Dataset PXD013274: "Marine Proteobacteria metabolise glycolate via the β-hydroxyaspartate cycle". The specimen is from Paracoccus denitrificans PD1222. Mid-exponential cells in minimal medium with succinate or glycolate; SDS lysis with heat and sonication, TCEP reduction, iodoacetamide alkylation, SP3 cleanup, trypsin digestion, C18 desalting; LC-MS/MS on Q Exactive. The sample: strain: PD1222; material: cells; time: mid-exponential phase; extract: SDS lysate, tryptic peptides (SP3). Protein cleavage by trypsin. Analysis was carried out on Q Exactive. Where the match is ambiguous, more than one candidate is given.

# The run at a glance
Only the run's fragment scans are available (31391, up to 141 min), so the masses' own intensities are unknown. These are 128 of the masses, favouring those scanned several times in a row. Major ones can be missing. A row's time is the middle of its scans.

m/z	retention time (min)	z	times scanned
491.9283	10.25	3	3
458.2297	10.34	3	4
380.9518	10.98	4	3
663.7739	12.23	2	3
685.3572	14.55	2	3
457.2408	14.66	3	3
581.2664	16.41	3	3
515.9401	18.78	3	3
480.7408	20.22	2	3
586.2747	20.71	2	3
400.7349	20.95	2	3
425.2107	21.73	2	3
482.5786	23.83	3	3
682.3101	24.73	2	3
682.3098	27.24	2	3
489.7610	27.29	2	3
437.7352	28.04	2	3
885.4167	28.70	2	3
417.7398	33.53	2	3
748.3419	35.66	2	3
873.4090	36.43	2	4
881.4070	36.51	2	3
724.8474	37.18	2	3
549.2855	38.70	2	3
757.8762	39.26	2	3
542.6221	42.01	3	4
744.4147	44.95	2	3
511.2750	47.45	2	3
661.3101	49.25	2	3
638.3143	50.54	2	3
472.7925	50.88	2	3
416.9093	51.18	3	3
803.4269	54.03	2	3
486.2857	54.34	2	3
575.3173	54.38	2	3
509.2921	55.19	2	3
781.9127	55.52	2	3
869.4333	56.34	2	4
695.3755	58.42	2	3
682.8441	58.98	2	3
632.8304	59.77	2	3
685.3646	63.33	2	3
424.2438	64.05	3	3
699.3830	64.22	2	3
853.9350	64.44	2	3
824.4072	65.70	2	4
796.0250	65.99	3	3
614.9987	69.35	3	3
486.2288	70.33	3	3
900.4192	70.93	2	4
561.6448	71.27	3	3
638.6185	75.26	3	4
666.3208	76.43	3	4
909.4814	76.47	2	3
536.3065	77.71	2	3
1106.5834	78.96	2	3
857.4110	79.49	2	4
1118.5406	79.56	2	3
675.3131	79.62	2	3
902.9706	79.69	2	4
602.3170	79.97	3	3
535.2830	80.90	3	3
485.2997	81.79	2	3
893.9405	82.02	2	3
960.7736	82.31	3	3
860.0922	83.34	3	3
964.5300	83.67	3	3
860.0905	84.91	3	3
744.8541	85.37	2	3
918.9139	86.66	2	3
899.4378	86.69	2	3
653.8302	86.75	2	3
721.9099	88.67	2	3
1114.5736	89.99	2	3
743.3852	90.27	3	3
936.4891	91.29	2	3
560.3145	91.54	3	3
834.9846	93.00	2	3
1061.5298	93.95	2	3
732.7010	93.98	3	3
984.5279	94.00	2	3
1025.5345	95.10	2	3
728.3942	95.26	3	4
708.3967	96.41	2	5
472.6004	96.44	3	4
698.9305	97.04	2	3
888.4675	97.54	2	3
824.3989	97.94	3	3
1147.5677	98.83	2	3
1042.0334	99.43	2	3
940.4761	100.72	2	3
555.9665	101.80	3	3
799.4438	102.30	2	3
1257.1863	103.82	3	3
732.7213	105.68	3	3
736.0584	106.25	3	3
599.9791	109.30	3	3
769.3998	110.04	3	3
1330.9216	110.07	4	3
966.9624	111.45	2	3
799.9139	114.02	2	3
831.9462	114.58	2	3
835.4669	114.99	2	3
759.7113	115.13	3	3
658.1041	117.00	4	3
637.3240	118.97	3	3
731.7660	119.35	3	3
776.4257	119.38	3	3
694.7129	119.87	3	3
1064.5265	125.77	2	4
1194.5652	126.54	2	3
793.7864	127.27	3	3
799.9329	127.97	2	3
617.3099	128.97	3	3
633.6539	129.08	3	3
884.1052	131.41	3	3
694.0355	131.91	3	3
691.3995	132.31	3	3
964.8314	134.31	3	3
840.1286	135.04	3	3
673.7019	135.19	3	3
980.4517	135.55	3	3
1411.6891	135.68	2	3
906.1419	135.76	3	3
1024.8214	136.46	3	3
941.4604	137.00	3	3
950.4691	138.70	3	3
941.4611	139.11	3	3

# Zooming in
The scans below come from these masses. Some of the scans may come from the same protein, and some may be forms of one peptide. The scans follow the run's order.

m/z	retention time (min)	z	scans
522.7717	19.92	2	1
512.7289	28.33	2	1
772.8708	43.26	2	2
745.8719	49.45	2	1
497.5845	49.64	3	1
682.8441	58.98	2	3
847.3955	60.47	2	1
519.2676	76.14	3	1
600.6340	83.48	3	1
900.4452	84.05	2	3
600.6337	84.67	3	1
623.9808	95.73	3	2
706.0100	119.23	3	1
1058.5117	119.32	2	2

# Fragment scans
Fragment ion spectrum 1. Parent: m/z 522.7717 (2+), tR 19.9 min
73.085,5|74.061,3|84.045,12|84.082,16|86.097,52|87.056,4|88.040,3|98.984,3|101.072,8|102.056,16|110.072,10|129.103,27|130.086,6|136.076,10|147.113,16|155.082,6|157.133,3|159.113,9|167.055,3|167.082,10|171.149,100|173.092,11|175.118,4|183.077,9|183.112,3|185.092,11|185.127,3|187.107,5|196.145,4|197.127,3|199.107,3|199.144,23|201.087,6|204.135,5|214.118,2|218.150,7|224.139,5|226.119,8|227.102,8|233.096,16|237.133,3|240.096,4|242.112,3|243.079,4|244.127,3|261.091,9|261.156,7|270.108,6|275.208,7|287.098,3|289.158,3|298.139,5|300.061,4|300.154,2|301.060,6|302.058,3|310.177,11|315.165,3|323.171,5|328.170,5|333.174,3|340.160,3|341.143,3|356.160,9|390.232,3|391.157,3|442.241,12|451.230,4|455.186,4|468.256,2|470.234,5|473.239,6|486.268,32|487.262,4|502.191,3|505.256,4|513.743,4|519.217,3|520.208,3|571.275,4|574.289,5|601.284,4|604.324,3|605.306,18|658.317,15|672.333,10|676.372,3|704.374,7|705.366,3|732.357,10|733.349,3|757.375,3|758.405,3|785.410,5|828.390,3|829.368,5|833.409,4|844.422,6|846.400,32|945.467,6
Peak identities:
147.113  y1
310.177  y2
473.239  y3
574.289  y4
732.357  y6
846.400  y7
945.467  y8
199.144  b2
129.103  y1-H2O
130.086  y1-NH3
828.390  y7-H2O
829.368  y7-NH3
171.149  a2
74.061  immonium T
84.082  immonium K-NH3
87.056  immonium N
136.076  immonium Y
Proposed peptide: VVNGTTYYK
Assignment confidence: 99%

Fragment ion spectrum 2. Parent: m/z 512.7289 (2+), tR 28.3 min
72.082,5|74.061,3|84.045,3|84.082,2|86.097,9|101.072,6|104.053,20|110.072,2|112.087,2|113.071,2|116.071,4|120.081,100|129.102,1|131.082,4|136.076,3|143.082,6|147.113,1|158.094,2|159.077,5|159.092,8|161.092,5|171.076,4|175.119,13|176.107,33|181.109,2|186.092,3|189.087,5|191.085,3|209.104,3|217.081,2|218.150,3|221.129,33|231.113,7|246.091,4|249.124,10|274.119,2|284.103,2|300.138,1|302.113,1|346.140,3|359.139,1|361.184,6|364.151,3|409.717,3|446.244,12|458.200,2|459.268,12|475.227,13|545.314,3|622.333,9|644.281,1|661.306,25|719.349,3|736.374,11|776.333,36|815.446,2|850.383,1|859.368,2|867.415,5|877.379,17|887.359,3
Peak identities:
175.119  y1
361.184  y3
475.227  y4
661.306  y5
776.333  y6
877.379  y7
249.124  b2
364.151  b3
158.094  y1-NH3
458.200  y4-NH3
644.281  y5-NH3
859.368  y7-H2O
231.113  b2-H2O
346.140  b3-H2O
221.129  a2
189.087  TD-CO internal
217.081  TD internal
274.119  DW-CO internal
302.113  DW internal
74.061  immonium T
84.045  immonium E-H2O
112.087  immonium R-NH3
120.081  immonium F
159.092  immonium W
Proposed peptide: FTDWNGER
Assignment confidence: 99%
Probable second peptide in the scan: ASMNYGLNR, charge 2, m/z 513.25; its peaks: b2 159.077, y4 459.268, y5 622.333, y6 736.374, y7 867.415

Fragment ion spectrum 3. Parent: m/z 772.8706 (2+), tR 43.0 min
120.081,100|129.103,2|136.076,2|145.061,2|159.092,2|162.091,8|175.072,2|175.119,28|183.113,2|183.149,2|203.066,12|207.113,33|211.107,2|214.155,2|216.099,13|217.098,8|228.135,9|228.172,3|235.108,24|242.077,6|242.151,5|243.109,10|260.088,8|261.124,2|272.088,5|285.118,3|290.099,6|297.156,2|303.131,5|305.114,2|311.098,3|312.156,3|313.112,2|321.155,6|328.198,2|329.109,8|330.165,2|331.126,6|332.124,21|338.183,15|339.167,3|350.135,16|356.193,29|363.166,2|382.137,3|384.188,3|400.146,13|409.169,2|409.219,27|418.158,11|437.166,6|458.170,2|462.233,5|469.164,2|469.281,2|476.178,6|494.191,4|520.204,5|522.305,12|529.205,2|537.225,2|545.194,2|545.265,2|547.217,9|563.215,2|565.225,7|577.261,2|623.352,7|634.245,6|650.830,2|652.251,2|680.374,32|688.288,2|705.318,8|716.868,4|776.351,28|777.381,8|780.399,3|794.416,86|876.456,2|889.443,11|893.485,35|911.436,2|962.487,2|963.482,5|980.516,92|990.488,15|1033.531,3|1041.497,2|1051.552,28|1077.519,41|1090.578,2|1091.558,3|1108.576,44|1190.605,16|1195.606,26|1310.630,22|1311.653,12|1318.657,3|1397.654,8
Peak identities:
175.119  y1
338.183  y2
409.219  y3
522.305  y4
623.352  y5
680.374  y6
794.416  y7
893.485  y8
980.516  y9
1051.552  y10
1108.576  y11
1195.606  y12
1310.630  y13
1397.654  y14
235.108  b2
350.135  b3
437.166  b4
494.191  b5
565.225  b6
652.251  b7
321.155  y2-NH3
777.381  y7-NH3
876.456  y8-NH3
963.482  y9-NH3
1091.558  y11-NH3
217.098  b2-H2O
332.124  b3-H2O
476.178  b5-H2O
547.217  b6-H2O
634.245  b7-H2O
207.113  a2
409.169  a4
145.061  SG internal
175.072  SD-CO internal
203.066  SD internal
216.099  SGA internal
242.077  DSG-H2O internal
260.088  DSG internal
272.088  SDS-H2O internal
290.099  SDS internal
303.131  SGAS internal
331.126  DSGA internal
120.081  immonium F
136.076  immonium Y
Proposed peptide: FSDSGASVNGTIAYR
Assignment confidence: 99%
Probable second peptide in the scan: INQLSTIAQDDATR, charge 2, m/z 773.40; its peaks: b2 228.135, b3 356.193, y4 462.233, b4 469.281, y5 577.261, y6 705.318, y7 776.351, y8 889.443, y9 990.488, y10 1077.519, y11 1190.605, y12 1318.657

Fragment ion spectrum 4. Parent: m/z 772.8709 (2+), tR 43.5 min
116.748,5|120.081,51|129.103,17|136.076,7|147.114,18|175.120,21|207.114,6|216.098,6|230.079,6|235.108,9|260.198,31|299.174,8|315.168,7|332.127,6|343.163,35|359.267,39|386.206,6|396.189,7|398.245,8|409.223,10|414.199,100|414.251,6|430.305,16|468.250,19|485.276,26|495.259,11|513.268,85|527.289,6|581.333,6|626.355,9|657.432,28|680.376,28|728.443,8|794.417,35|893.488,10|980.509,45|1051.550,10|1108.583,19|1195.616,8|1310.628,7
The same precursor as scan 3. Shared peaks include that scan's y6, y7, y8, y9, y10, y11, y12 and y13.
Peak identities:
175.120  y1
409.223  y3
680.376  y6
794.417  y7
893.488  y8
980.509  y9
1051.550  y10
1108.583  y11
1195.616  y12
1310.628  y13
235.108  b2
332.127  b3-H2O
207.114  a2
216.098  SGA internal
315.168  GASV internal
386.206  NGTI internal
120.081  immonium F
136.076  immonium Y
Proposed peptide: FSDSGASVNGTIAYR
Assignment confidence: 99%

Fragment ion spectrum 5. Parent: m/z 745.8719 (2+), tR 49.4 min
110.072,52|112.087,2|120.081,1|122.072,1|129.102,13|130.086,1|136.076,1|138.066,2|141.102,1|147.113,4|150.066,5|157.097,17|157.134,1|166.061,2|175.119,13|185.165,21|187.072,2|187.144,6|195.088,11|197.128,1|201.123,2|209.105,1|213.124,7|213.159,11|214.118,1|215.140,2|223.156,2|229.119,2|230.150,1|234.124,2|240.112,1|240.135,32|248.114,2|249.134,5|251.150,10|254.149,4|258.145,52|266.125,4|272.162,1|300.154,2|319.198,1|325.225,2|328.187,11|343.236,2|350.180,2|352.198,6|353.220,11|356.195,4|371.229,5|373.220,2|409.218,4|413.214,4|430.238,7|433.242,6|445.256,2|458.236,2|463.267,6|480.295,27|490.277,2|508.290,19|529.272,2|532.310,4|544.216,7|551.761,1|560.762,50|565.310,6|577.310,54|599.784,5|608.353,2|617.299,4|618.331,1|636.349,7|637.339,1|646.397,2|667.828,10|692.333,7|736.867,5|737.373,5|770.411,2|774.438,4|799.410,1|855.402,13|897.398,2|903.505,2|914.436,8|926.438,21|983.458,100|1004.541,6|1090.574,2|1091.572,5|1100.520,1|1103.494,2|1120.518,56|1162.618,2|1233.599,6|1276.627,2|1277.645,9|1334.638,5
Peak identities:
175.119  y1
373.220  y3
430.238  y4
577.310  y5
692.333  y6
855.402  y7
926.438  y8
983.458  y9
1120.518  y10
560.762  y10(2+)
1233.599  y11
617.299  y11(2+)
1334.638  y12
667.828  y12(2+)
157.097  b2
258.145  b3
371.229  b4
508.290  b5
565.310  b6
636.349  b7
799.410  b8
914.436  b9
356.195  y3-NH3
413.214  y4-NH3
1103.494  y10-NH3
551.761  y10-H2O(2+)
240.135  b3-H2O
353.220  b4-H2O
490.277  b5-H2O
618.331  b7-H2O
1100.520  b11-H2O
129.102  a2
230.150  a3
343.236  a4
480.295  a5
608.353  a7
736.867  prec-H2O(2+)
187.144  TL-CO internal
195.088  HG internal
197.128  TL-H2O internal
201.123  VT internal
215.140  TL internal
223.156  LH-CO internal
251.150  LH internal
266.125  HGA internal
352.198  TLH internal
409.218  TLHG internal
110.072  immonium H
112.087  immonium R-NH3
120.081  immonium F
136.076  immonium Y
737.373  prec-H2O(2+) iso1
Proposed peptide: GVTLHGAYDFGPTR
Assignment confidence: 99%
Probable second peptide in the scan: VLDASTQEIVNTAK, charge 2, m/z 744.90; its peaks: y1 147.113, b2 213.159, y3 319.198, b3 328.187, y4 433.242, y5 532.310, y7 774.438, y10 1090.574

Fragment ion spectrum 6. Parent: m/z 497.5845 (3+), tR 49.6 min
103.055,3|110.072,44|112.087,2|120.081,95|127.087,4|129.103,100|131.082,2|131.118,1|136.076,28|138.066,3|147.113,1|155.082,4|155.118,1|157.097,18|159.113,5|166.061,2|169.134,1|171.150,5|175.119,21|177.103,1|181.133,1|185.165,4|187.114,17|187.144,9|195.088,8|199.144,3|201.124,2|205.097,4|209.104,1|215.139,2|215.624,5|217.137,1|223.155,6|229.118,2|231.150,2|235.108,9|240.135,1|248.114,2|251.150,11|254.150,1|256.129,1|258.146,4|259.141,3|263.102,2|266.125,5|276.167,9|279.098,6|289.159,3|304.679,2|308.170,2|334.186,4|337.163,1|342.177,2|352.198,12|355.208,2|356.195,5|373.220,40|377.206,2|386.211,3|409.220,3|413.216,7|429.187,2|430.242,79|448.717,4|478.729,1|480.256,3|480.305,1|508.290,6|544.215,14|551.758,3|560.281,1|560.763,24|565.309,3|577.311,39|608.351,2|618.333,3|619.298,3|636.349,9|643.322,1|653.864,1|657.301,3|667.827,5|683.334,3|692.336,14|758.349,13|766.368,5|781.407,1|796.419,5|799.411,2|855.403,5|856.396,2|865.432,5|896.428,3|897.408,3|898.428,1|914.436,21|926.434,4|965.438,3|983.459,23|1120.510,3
Same neutral mass as scan 5, in a different charge state and at about the same time. Shared peaks include scan 5's y5, y6, y7, y8, y9, y10, y10(2+) and y12(2+).
Peak identities:
175.119  y1
276.167  y2
373.220  y3
187.114  y3(2+)
430.242  y4
215.624  y4(2+)
577.311  y5
289.159  y5(2+)
692.336  y6
855.403  y7
926.434  y8
983.459  y9
1120.510  y10
560.763  y10(2+)
667.827  y12(2+)
157.097  b2
258.146  b3
508.290  b5
565.309  b6
636.349  b7
799.411  b8
914.436  b9
259.141  y2-NH3
355.208  y3-H2O
356.195  y3-NH3
413.216  y4-NH3
560.281  y5-NH3
551.758  y10-H2O(2+)
240.135  b3-H2O
618.333  b7-H2O
781.407  b8-H2O
896.428  b9-H2O
448.717  b9-H2O(2+)
129.103  a2
608.351  a7
127.087  GP-CO internal
155.082  GP internal
177.103  FG-CO internal
187.144  TL-CO internal
195.088  HG internal
201.124  VT internal
205.097  FG internal
215.139  TL internal
223.155  LH-CO internal
235.108  AY internal
251.150  LH internal
256.129  GPT internal
263.102  DF internal
266.125  HGA internal
279.098  YD internal
308.170  LHG internal
334.186  TLH-H2O internal
352.198  TLH internal
409.220  TLHG internal
429.187  HGAY internal
110.072  immonium H
112.087  immonium R-NH3
120.081  immonium F
136.076  immonium Y
Proposed peptide: GVTLHGAYDFGPTR
Assignment confidence: 99%

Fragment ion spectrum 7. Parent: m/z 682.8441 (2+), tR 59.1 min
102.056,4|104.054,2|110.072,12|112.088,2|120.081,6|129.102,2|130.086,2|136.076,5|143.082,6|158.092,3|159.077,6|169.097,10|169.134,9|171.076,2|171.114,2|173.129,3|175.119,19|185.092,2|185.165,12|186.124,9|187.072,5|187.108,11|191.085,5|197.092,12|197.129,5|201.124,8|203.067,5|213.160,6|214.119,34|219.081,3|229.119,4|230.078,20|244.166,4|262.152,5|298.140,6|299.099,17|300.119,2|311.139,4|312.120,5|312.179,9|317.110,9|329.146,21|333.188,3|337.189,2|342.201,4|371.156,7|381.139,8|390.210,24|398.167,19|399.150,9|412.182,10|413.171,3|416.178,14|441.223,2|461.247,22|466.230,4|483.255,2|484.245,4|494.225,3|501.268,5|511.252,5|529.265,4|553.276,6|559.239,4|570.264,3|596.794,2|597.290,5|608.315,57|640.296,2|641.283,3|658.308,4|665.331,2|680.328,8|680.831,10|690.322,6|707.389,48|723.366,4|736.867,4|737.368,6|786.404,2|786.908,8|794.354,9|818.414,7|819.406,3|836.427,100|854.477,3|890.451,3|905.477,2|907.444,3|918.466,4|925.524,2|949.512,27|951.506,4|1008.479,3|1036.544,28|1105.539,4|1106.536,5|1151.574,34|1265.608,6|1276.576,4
Peak identities:
175.119  y1
262.152  y2
333.188  y3
390.210  y4
461.247  y5
608.315  y6
707.389  y7
836.427  y8
949.512  y9
1036.544  y10
1151.574  y11
1265.608  y12
214.119  b2
329.146  b3
416.178  b4
529.265  b5
658.308  b6
158.092  y1-NH3
818.414  y8-H2O
819.406  y8-NH3
197.092  b2-NH3
311.139  b3-H2O
312.120  b3-NH3
398.167  b4-H2O
399.150  b4-NH3
511.252  b5-H2O
640.296  b6-H2O
641.283  b6-NH3
186.124  a2
501.268  a5
159.077  AS internal
173.129  SI-CO internal
201.124  SI internal
203.067  DS internal
229.119  EV internal
230.078  ND internal
299.099  NDS-H2O internal
317.110  NDS internal
102.056  immonium E
112.088  immonium R-NH3
120.081  immonium F
Proposed peptide: VNDSIEVFAGASR
Assignment confidence: 99%
Probable second peptide in the scan: LVEWHVEQGSHGLVPVGTTGESPTLSHEEHR, charge 5, m/z 681.74; its peaks: b2 213.160, y2 312.179, b3 342.201, y3 441.223, y4 570.264, y6 794.354, y7 907.444, y9 1105.539

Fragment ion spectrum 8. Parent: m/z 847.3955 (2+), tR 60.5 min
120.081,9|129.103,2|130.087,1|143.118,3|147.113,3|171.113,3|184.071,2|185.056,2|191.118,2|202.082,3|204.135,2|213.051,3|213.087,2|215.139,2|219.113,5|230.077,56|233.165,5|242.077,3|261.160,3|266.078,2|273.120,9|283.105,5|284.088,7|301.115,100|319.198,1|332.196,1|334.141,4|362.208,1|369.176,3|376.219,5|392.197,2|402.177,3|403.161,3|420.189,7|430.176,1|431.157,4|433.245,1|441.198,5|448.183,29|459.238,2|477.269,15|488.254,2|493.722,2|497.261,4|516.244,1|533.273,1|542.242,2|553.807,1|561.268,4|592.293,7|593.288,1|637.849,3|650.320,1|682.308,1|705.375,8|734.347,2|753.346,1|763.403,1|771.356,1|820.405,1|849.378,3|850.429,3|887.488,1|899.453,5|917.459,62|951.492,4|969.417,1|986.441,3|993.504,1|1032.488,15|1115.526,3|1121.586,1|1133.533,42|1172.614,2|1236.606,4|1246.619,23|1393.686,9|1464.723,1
Peak identities:
147.113  y1
319.198  y3
376.219  y4
477.269  y5
592.293  y6
705.375  y7
820.405  y8
917.459  y9
459.238  y9(2+)
1032.488  y10
1133.533  y11
1246.619  y12
1393.686  y13
1464.723  y14
230.077  b2
301.115  b3
448.183  b4
561.268  b5
129.103  y1-H2O
130.087  y1-NH3
899.453  y9-H2O
1115.526  y11-H2O
213.051  b2-NH3
283.105  b3-H2O
284.088  b3-NH3
430.176  b4-H2O
431.157  b4-NH3
202.082  a2
273.120  a3
420.189  a4
533.273  a5
191.118  AF-CO internal
213.087  DP internal
215.139  IT internal
219.113  AF internal
233.165  FI-CO internal
261.160  FI internal
332.196  AFI internal
334.141  DAF internal
362.208  FIT internal
433.245  AFIT internal
441.198  DPDL internal
542.242  PDLDT internal
120.081  immonium F
Proposed peptide: NDAFITDPDLDTGTAK
Assignment confidence: 90%

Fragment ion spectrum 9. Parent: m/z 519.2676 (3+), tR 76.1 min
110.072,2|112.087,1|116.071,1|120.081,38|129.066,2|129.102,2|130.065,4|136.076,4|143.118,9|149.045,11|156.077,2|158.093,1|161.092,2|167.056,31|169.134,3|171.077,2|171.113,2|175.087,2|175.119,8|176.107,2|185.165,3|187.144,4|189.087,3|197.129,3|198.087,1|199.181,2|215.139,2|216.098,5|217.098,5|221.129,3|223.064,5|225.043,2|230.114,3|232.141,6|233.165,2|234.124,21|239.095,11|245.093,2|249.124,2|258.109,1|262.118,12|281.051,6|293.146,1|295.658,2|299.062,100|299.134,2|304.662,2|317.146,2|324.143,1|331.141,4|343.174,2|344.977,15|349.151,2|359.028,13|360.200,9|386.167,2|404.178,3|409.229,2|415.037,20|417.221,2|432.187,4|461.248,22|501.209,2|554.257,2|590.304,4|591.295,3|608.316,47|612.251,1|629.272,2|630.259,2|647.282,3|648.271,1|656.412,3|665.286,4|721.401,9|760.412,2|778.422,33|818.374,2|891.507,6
Peak identities:
175.119  y1
232.141  y2
360.200  y3
461.248  y4
608.316  y5
304.662  y5(2+)
721.401  y6
778.422  y7
891.507  y8
262.118  b2
349.151  b3
665.286  b6
158.093  y1-NH3
343.174  y3-NH3
590.304  y5-H2O
591.295  y5-NH3
295.658  y5-H2O(2+)
760.412  y7-H2O
245.093  b2-NH3
331.141  b3-H2O
432.187  b4-H2O
647.282  b6-H2O
818.374  b8-NH3
234.124  a2
143.118  IG-CO internal
161.092  ST-CO internal
171.077  ST-H2O internal
171.113  IG internal
189.087  ST internal
198.087  SQ-H2O internal
216.098  SQ internal
221.129  FT-CO internal
230.114  TQ internal
249.124  FT internal
299.134  TSQ-H2O internal
317.146  TSQ internal
404.178  STSQ internal
112.087  immonium R-NH3
120.081  immonium F
Proposed peptide: NFSTSQIGIFTQGR
Assignment confidence: 99%

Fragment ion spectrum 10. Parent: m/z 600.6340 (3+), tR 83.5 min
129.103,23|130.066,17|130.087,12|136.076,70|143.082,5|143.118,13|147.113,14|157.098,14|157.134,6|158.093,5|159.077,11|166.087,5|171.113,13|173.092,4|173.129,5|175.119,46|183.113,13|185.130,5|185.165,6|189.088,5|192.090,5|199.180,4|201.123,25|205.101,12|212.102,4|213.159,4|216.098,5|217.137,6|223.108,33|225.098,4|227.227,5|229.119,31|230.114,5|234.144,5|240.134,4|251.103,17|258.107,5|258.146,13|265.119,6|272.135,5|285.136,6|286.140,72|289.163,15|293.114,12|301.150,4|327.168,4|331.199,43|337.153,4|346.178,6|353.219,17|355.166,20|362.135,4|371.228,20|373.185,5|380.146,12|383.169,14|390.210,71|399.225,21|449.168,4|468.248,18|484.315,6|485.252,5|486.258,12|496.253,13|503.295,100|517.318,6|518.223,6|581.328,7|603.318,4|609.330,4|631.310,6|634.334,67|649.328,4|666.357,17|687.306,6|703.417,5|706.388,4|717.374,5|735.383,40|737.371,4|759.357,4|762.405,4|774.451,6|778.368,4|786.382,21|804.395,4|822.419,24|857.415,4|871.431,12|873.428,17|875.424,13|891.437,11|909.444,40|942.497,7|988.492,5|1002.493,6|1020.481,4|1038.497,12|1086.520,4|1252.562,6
Peak identities:
175.119  y1
289.163  y2
390.210  y3
503.295  y4
634.334  y5
735.383  y6
822.419  y7
909.444  y8
1038.497  y9
229.119  b2
286.140  b3
399.225  b4
762.405  b7
158.093  y1-NH3
272.135  y2-NH3
373.185  y3-NH3
717.374  y6-H2O
1020.481  y9-H2O
581.328  b6-H2O
873.428  b8-H2O
201.123  a2
258.146  a3
371.228  a4
143.118  GL-CO internal
171.113  GL internal
189.088  ST internal
216.098  TN internal
223.108  SY-CO internal
251.103  SY internal
265.119  YE-CO internal
293.114  YE internal
346.178  TML internal
362.135  SYE-H2O internal
380.146  SYE internal
136.076  immonium Y
Proposed peptide: IDGLLSYESSTMLTNR
Assignment confidence: 98%

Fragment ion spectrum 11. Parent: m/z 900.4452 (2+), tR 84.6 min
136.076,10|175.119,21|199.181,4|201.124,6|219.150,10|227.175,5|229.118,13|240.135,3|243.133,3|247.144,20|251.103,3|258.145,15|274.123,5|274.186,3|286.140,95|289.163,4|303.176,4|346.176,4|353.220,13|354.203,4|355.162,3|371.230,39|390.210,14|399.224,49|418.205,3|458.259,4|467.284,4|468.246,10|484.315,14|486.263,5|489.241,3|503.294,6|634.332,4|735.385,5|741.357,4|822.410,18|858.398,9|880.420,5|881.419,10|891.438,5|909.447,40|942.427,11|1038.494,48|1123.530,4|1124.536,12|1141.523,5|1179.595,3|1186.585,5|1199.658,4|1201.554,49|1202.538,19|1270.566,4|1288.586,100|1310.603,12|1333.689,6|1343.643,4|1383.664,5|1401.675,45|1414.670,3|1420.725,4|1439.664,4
The same neutral mass as scan 10, at another charge. Shared peaks include scan 10's y2, y3, y4, y5, y6, y7, y8 and y9.
Peak identities:
175.119  y1
289.163  y2
390.210  y3
503.294  y4
634.332  y5
735.385  y6
822.410  y7
909.447  y8
1038.494  y9
1201.554  y10
1288.586  y11
1401.675  y12
229.118  b2
286.140  b3
399.224  b4
486.263  y4-NH3
1270.566  y11-H2O
1383.664  y12-H2O
201.124  a2
258.145  a3
371.230  a4
199.181  LL-CO internal
227.175  LL internal
251.103  SY internal
136.076  immonium Y
Proposed peptide: IDGLLSYESSTMLTNR
Assignment confidence: 99%

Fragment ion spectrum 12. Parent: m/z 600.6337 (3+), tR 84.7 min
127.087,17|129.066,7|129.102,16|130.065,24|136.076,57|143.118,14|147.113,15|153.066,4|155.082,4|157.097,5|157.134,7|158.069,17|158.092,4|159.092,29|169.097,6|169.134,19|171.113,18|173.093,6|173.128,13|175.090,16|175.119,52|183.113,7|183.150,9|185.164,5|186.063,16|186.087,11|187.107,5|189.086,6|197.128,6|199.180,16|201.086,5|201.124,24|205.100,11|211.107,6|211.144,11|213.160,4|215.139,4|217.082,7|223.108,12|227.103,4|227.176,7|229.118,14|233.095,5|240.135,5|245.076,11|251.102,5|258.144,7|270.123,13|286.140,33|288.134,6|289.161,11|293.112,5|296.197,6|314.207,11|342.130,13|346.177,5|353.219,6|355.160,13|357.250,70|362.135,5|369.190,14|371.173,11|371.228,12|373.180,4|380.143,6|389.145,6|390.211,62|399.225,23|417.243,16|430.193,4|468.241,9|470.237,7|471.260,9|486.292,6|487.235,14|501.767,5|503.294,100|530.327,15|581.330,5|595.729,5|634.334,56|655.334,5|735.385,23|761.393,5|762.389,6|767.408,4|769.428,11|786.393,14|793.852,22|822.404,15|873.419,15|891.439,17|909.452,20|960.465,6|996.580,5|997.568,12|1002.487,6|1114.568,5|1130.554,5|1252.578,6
The same precursor as scan 10. The peaks in common include that scan's y1, y2, y3, y4, y5, y6, y7 and y8.
Peak identities:
175.119  y1
289.161  y2
390.211  y3
503.294  y4
634.334  y5
735.385  y6
822.404  y7
909.452  y8
786.393  y14(2+)
229.118  b2
286.140  b3
399.225  b4
891.439  b8
158.092  y1-NH3
373.180  y3-NH3
211.107  b2-H2O
581.330  b6-H2O
960.465  b9-H2O
201.124  a2
258.144  a3
371.228  a4
143.118  GL-CO internal
171.113  GL internal
189.086  ST internal
197.128  LT-H2O internal
199.180  LL-CO internal
205.100  TM-CO internal
215.139  LT internal
217.082  ES internal
223.108  SY-CO internal
227.176  LL internal
233.095  TM internal
251.102  SY internal
293.112  YE internal
296.197  LLS-H2O internal
314.207  LLS internal
346.177  TML internal
362.135  SYE-H2O internal
380.143  SYE internal
136.076  immonium Y
Proposed peptide: IDGLLSYESSTMLTNR
Assignment confidence: 99%

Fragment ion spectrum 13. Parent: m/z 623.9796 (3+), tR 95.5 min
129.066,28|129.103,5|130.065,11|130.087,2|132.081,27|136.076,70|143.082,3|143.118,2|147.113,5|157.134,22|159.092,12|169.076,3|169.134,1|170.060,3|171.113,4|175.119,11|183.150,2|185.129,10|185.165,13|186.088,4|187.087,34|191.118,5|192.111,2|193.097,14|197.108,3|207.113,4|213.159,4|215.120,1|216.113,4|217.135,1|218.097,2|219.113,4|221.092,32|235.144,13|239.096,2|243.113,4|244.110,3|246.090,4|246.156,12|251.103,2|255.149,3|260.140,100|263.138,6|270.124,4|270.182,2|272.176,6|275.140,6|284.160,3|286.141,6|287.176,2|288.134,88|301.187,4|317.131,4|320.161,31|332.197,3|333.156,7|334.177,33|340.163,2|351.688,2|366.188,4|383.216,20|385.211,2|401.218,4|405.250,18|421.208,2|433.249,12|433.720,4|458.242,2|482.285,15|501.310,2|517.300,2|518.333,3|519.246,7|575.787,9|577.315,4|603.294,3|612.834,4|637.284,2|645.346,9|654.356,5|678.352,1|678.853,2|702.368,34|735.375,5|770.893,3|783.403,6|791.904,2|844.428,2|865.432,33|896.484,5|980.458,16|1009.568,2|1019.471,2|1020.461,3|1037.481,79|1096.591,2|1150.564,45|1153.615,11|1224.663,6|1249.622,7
Peak identities:
175.119  y1
246.156  y2
383.216  y3
192.111  y3(2+)
482.285  y4
645.346  y5
702.368  y6
351.688  y6(2+)
865.432  y7
980.458  y8
1037.481  y9
519.246  y9(2+)
1150.564  y10
575.787  y10(2+)
1249.622  y11
791.904  y14(2+)
288.134  b2
401.218  b3
458.242  b4
366.188  y3-NH3
1019.471  y9-H2O
1020.461  y9-NH3
270.124  b2-H2O
603.294  b5-H2O
260.140  a2
143.118  LG-CO internal
171.113  LG internal
185.165  VI-CO internal
193.097  GY-CO internal
213.159  VI internal
221.092  GY internal
235.144  YV-CO internal
263.138  YV internal
270.182  VIG internal
286.141  IGD internal
320.161  GYV internal
334.177  LGY internal
385.211  VIGD internal
136.076  immonium Y
159.092  immonium W
Proposed peptide: TWLGYVIGDYGYVHAR
Assignment confidence: 99%
Probable second peptide in the scan: ALFANMAGSLIEHEQIK, charge 3, m/z 624.66; its peaks: y1 147.113, b2 185.129, b3 332.197, y4 517.300, y5 654.356, y6 783.403, y7 896.484, y8 1009.568, y10 1153.615, y11 1224.663

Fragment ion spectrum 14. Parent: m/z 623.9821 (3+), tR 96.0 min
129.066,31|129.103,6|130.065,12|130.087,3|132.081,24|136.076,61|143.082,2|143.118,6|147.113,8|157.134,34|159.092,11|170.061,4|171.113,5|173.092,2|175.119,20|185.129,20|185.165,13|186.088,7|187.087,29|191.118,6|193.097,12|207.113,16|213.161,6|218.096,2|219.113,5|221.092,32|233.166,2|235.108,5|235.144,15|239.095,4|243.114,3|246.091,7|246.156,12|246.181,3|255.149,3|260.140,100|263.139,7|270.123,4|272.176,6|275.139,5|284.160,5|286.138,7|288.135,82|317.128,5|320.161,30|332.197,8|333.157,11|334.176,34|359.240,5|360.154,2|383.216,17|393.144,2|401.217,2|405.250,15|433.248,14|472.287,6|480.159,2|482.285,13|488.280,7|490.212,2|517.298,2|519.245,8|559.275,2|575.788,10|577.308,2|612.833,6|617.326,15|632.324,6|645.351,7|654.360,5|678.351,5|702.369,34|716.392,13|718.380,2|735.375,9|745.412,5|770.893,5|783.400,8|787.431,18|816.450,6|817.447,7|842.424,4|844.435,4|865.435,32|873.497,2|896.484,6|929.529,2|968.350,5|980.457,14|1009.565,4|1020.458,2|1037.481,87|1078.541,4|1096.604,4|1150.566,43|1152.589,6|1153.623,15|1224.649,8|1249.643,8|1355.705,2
The same precursor as scan 13. Recurring here: scan 13's y6, y7, y8, y9, y9(2+), y10, y10(2+) and y11.
Peak identities:
175.119  y1
246.156  y2
383.216  y3
482.285  y4
645.351  y5
702.369  y6
865.435  y7
980.457  y8
1037.481  y9
519.245  y9(2+)
1150.566  y10
575.788  y10(2+)
1249.643  y11
288.135  b2
401.217  b3
1020.458  y9-NH3
783.400  y14-NH3(2+)
270.123  b2-H2O
260.140  a2
143.118  LG-CO internal
171.113  LG internal
185.165  VI-CO internal
193.097  GY-CO internal
213.161  VI internal
221.092  GY internal
235.144  YV-CO internal
263.139  YV internal
286.138  IGD internal
320.161  GYV internal
334.176  LGY internal
393.144  GDYG internal
433.248  LGYV internal
136.076  immonium Y
159.092  immonium W
Proposed peptide: TWLGYVIGDYGYVHAR
Assignment confidence: 98%

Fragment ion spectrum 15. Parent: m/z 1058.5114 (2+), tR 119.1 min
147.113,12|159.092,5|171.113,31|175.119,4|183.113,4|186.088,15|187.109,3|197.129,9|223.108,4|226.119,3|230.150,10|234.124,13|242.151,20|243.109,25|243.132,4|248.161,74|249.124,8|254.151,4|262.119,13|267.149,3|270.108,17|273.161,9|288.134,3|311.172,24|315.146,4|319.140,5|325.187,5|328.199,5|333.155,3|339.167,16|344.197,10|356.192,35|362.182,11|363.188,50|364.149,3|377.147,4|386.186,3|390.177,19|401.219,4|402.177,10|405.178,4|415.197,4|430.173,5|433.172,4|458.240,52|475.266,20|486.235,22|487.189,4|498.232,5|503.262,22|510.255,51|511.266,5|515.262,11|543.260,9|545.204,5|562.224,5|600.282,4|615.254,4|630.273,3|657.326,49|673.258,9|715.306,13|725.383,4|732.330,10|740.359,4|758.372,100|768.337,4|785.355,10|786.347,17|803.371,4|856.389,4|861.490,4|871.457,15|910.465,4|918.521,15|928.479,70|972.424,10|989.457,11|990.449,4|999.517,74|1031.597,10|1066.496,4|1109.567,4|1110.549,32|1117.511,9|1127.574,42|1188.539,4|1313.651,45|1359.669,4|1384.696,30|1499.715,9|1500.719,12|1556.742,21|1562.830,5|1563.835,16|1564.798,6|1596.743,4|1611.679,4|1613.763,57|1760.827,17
Peak identities:
147.113  y1
248.161  y2
363.188  y3
510.255  y4
657.326  y5
758.372  y6
871.457  y7
928.479  y8
999.517  y9
1127.574  y10
1313.651  y11
1384.696  y12
1499.715  y13
1556.742  y14
1613.763  y15
1760.827  y16
171.113  b2
242.151  b3
356.192  b4
503.262  b5
732.330  b8
803.371  b9
989.457  b10
1117.511  b11
1188.539  b12
230.150  y2-H2O
740.359  y6-H2O
910.465  y8-H2O
1109.567  y10-H2O
1110.549  y10-NH3
1596.743  y15-NH3
339.167  b4-NH3
486.235  b5-NH3
543.260  b6-NH3
600.282  b7-NH3
715.306  b8-NH3
785.355  b9-H2O
786.347  b9-NH3
972.424  b10-NH3
328.199  a4
475.266  a5
186.088  AN internal
234.124  NF-CO internal
243.109  GAN internal
249.124  TF internal
262.119  NF internal
315.146  WQ internal
319.140  NFG internal
333.155  ANF internal
364.149  FDT internal
377.147  FGGD internal
390.177  GANF internal
430.173  GDAW internal
159.092  immonium W
1500.719  y13 iso1
Proposed peptide: LGANFGGDAWQAGITFFDTK
Assignment confidence: 99%

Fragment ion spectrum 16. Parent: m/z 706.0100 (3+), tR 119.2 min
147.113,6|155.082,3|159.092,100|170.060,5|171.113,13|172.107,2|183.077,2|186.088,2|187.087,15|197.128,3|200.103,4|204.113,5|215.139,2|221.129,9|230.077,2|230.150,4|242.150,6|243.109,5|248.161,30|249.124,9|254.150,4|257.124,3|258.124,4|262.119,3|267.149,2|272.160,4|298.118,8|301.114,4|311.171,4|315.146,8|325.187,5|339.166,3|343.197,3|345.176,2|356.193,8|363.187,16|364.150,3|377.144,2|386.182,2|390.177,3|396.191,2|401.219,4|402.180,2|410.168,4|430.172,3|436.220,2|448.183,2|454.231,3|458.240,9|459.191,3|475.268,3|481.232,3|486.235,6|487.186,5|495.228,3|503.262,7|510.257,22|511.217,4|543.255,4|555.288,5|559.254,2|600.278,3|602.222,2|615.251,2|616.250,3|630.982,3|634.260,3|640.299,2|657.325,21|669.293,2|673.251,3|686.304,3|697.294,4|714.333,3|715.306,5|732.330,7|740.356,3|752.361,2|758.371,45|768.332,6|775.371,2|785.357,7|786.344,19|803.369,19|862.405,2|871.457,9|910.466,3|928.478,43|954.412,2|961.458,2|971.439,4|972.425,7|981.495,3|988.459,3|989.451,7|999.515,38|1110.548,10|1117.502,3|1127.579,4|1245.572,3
Same neutral mass as scan 15, at another charge and at about the same time. Recurring here: scan 15's y3, y4, y5, y6, y7, y8, y9 and y10.
Peak identities:
147.113  y1
248.161  y2
363.187  y3
510.257  y4
657.325  y5
758.371  y6
871.457  y7
928.478  y8
999.515  y9
1127.579  y10
171.113  b2
242.150  b3
356.193  b4
503.262  b5
732.330  b8
803.369  b9
989.451  b10
1117.502  b11
1245.572  b13
230.150  y2-H2O
345.176  y3-H2O
640.299  y5-NH3
740.356  y6-H2O
910.466  y8-H2O
1110.548  y10-NH3
555.288  y10-H2O(2+)
339.166  b4-NH3
486.235  b5-NH3
543.255  b6-NH3
600.278  b7-NH3
715.306  b8-NH3
785.357  b9-H2O
786.344  b9-NH3
971.439  b10-H2O
972.425  b10-NH3
475.268  a5
775.371  a9
961.458  a10
172.107  QA-CO internal
186.088  AN internal
197.128  IT-H2O internal
200.103  QA internal
215.139  IT internal
221.129  TF-CO internal
230.077  GGD internal
243.109  GAN internal
249.124  TF internal
254.150  GIT-H2O internal
257.124  QAG internal
258.124  AW internal
262.119  NF internal
272.160  GIT internal
301.114  GGDA internal
315.146  WQ internal
343.197  AGIT internal
364.150  FDT internal
377.144  FGGD internal
386.182  AWQ internal
390.177  GANF internal
396.191  TFF internal
410.168  FFD internal
430.172  GDAW internal
511.217  TFFD internal
159.092  immonium W
Proposed peptide: LGANFGGDAWQAGITFFDTK
Assignment confidence: 99%

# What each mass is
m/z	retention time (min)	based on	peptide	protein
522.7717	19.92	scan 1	VVNGTTYYK	TonB-dependent receptor (A1B5A3)
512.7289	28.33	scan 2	FTDWNGER	TonB-dependent receptor (A1B5A3)
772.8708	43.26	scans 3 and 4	FSDSGASVNGTIAYR	TonB-dependent receptor (A1B5A3)
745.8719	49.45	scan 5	GVTLHGAYDFGPTR	TonB-dependent receptor (A1B5A3)
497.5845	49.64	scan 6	GVTLHGAYDFGPTR	TonB-dependent receptor (A1B5A3)
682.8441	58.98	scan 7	VNDSIEVFAGASR	TonB-dependent receptor (A1B5A3)
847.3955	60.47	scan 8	NDAFITDPDLDTGTAK	TonB-dependent receptor (A1B5A3)
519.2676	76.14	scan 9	NFSTSQIGIFTQGR	TonB-dependent receptor (A1B5A3)
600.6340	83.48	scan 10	IDGLLSYESSTMLTNR	TonB-dependent receptor (A1B5A3)
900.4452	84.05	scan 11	IDGLLSYESSTMLTNR	TonB-dependent receptor (A1B5A3)
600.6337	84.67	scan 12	IDGLLSYESSTMLTNR	TonB-dependent receptor (A1B5A3)
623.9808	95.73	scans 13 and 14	TWLGYVIGDYGYVHAR	TonB-dependent receptor (A1B5A3)
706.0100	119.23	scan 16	LGANFGGDAWQAGITFFDTK	TonB-dependent receptor (A1B5A3)
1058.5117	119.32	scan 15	LGANFGGDAWQAGITFFDTK	TonB-dependent receptor (A1B5A3)

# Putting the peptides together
- Scans 1, 2, 3, 4, 5, 6, 7, 8, 9, 10, 11, 12, 13, 14, 15 and 16: 10 peptides of TonB-dependent receptor (Pden_2610, A1B5A3). These scans cover residues 368-381, 401-468, 472-507, 515-528 and 589-597 of its 665 residues.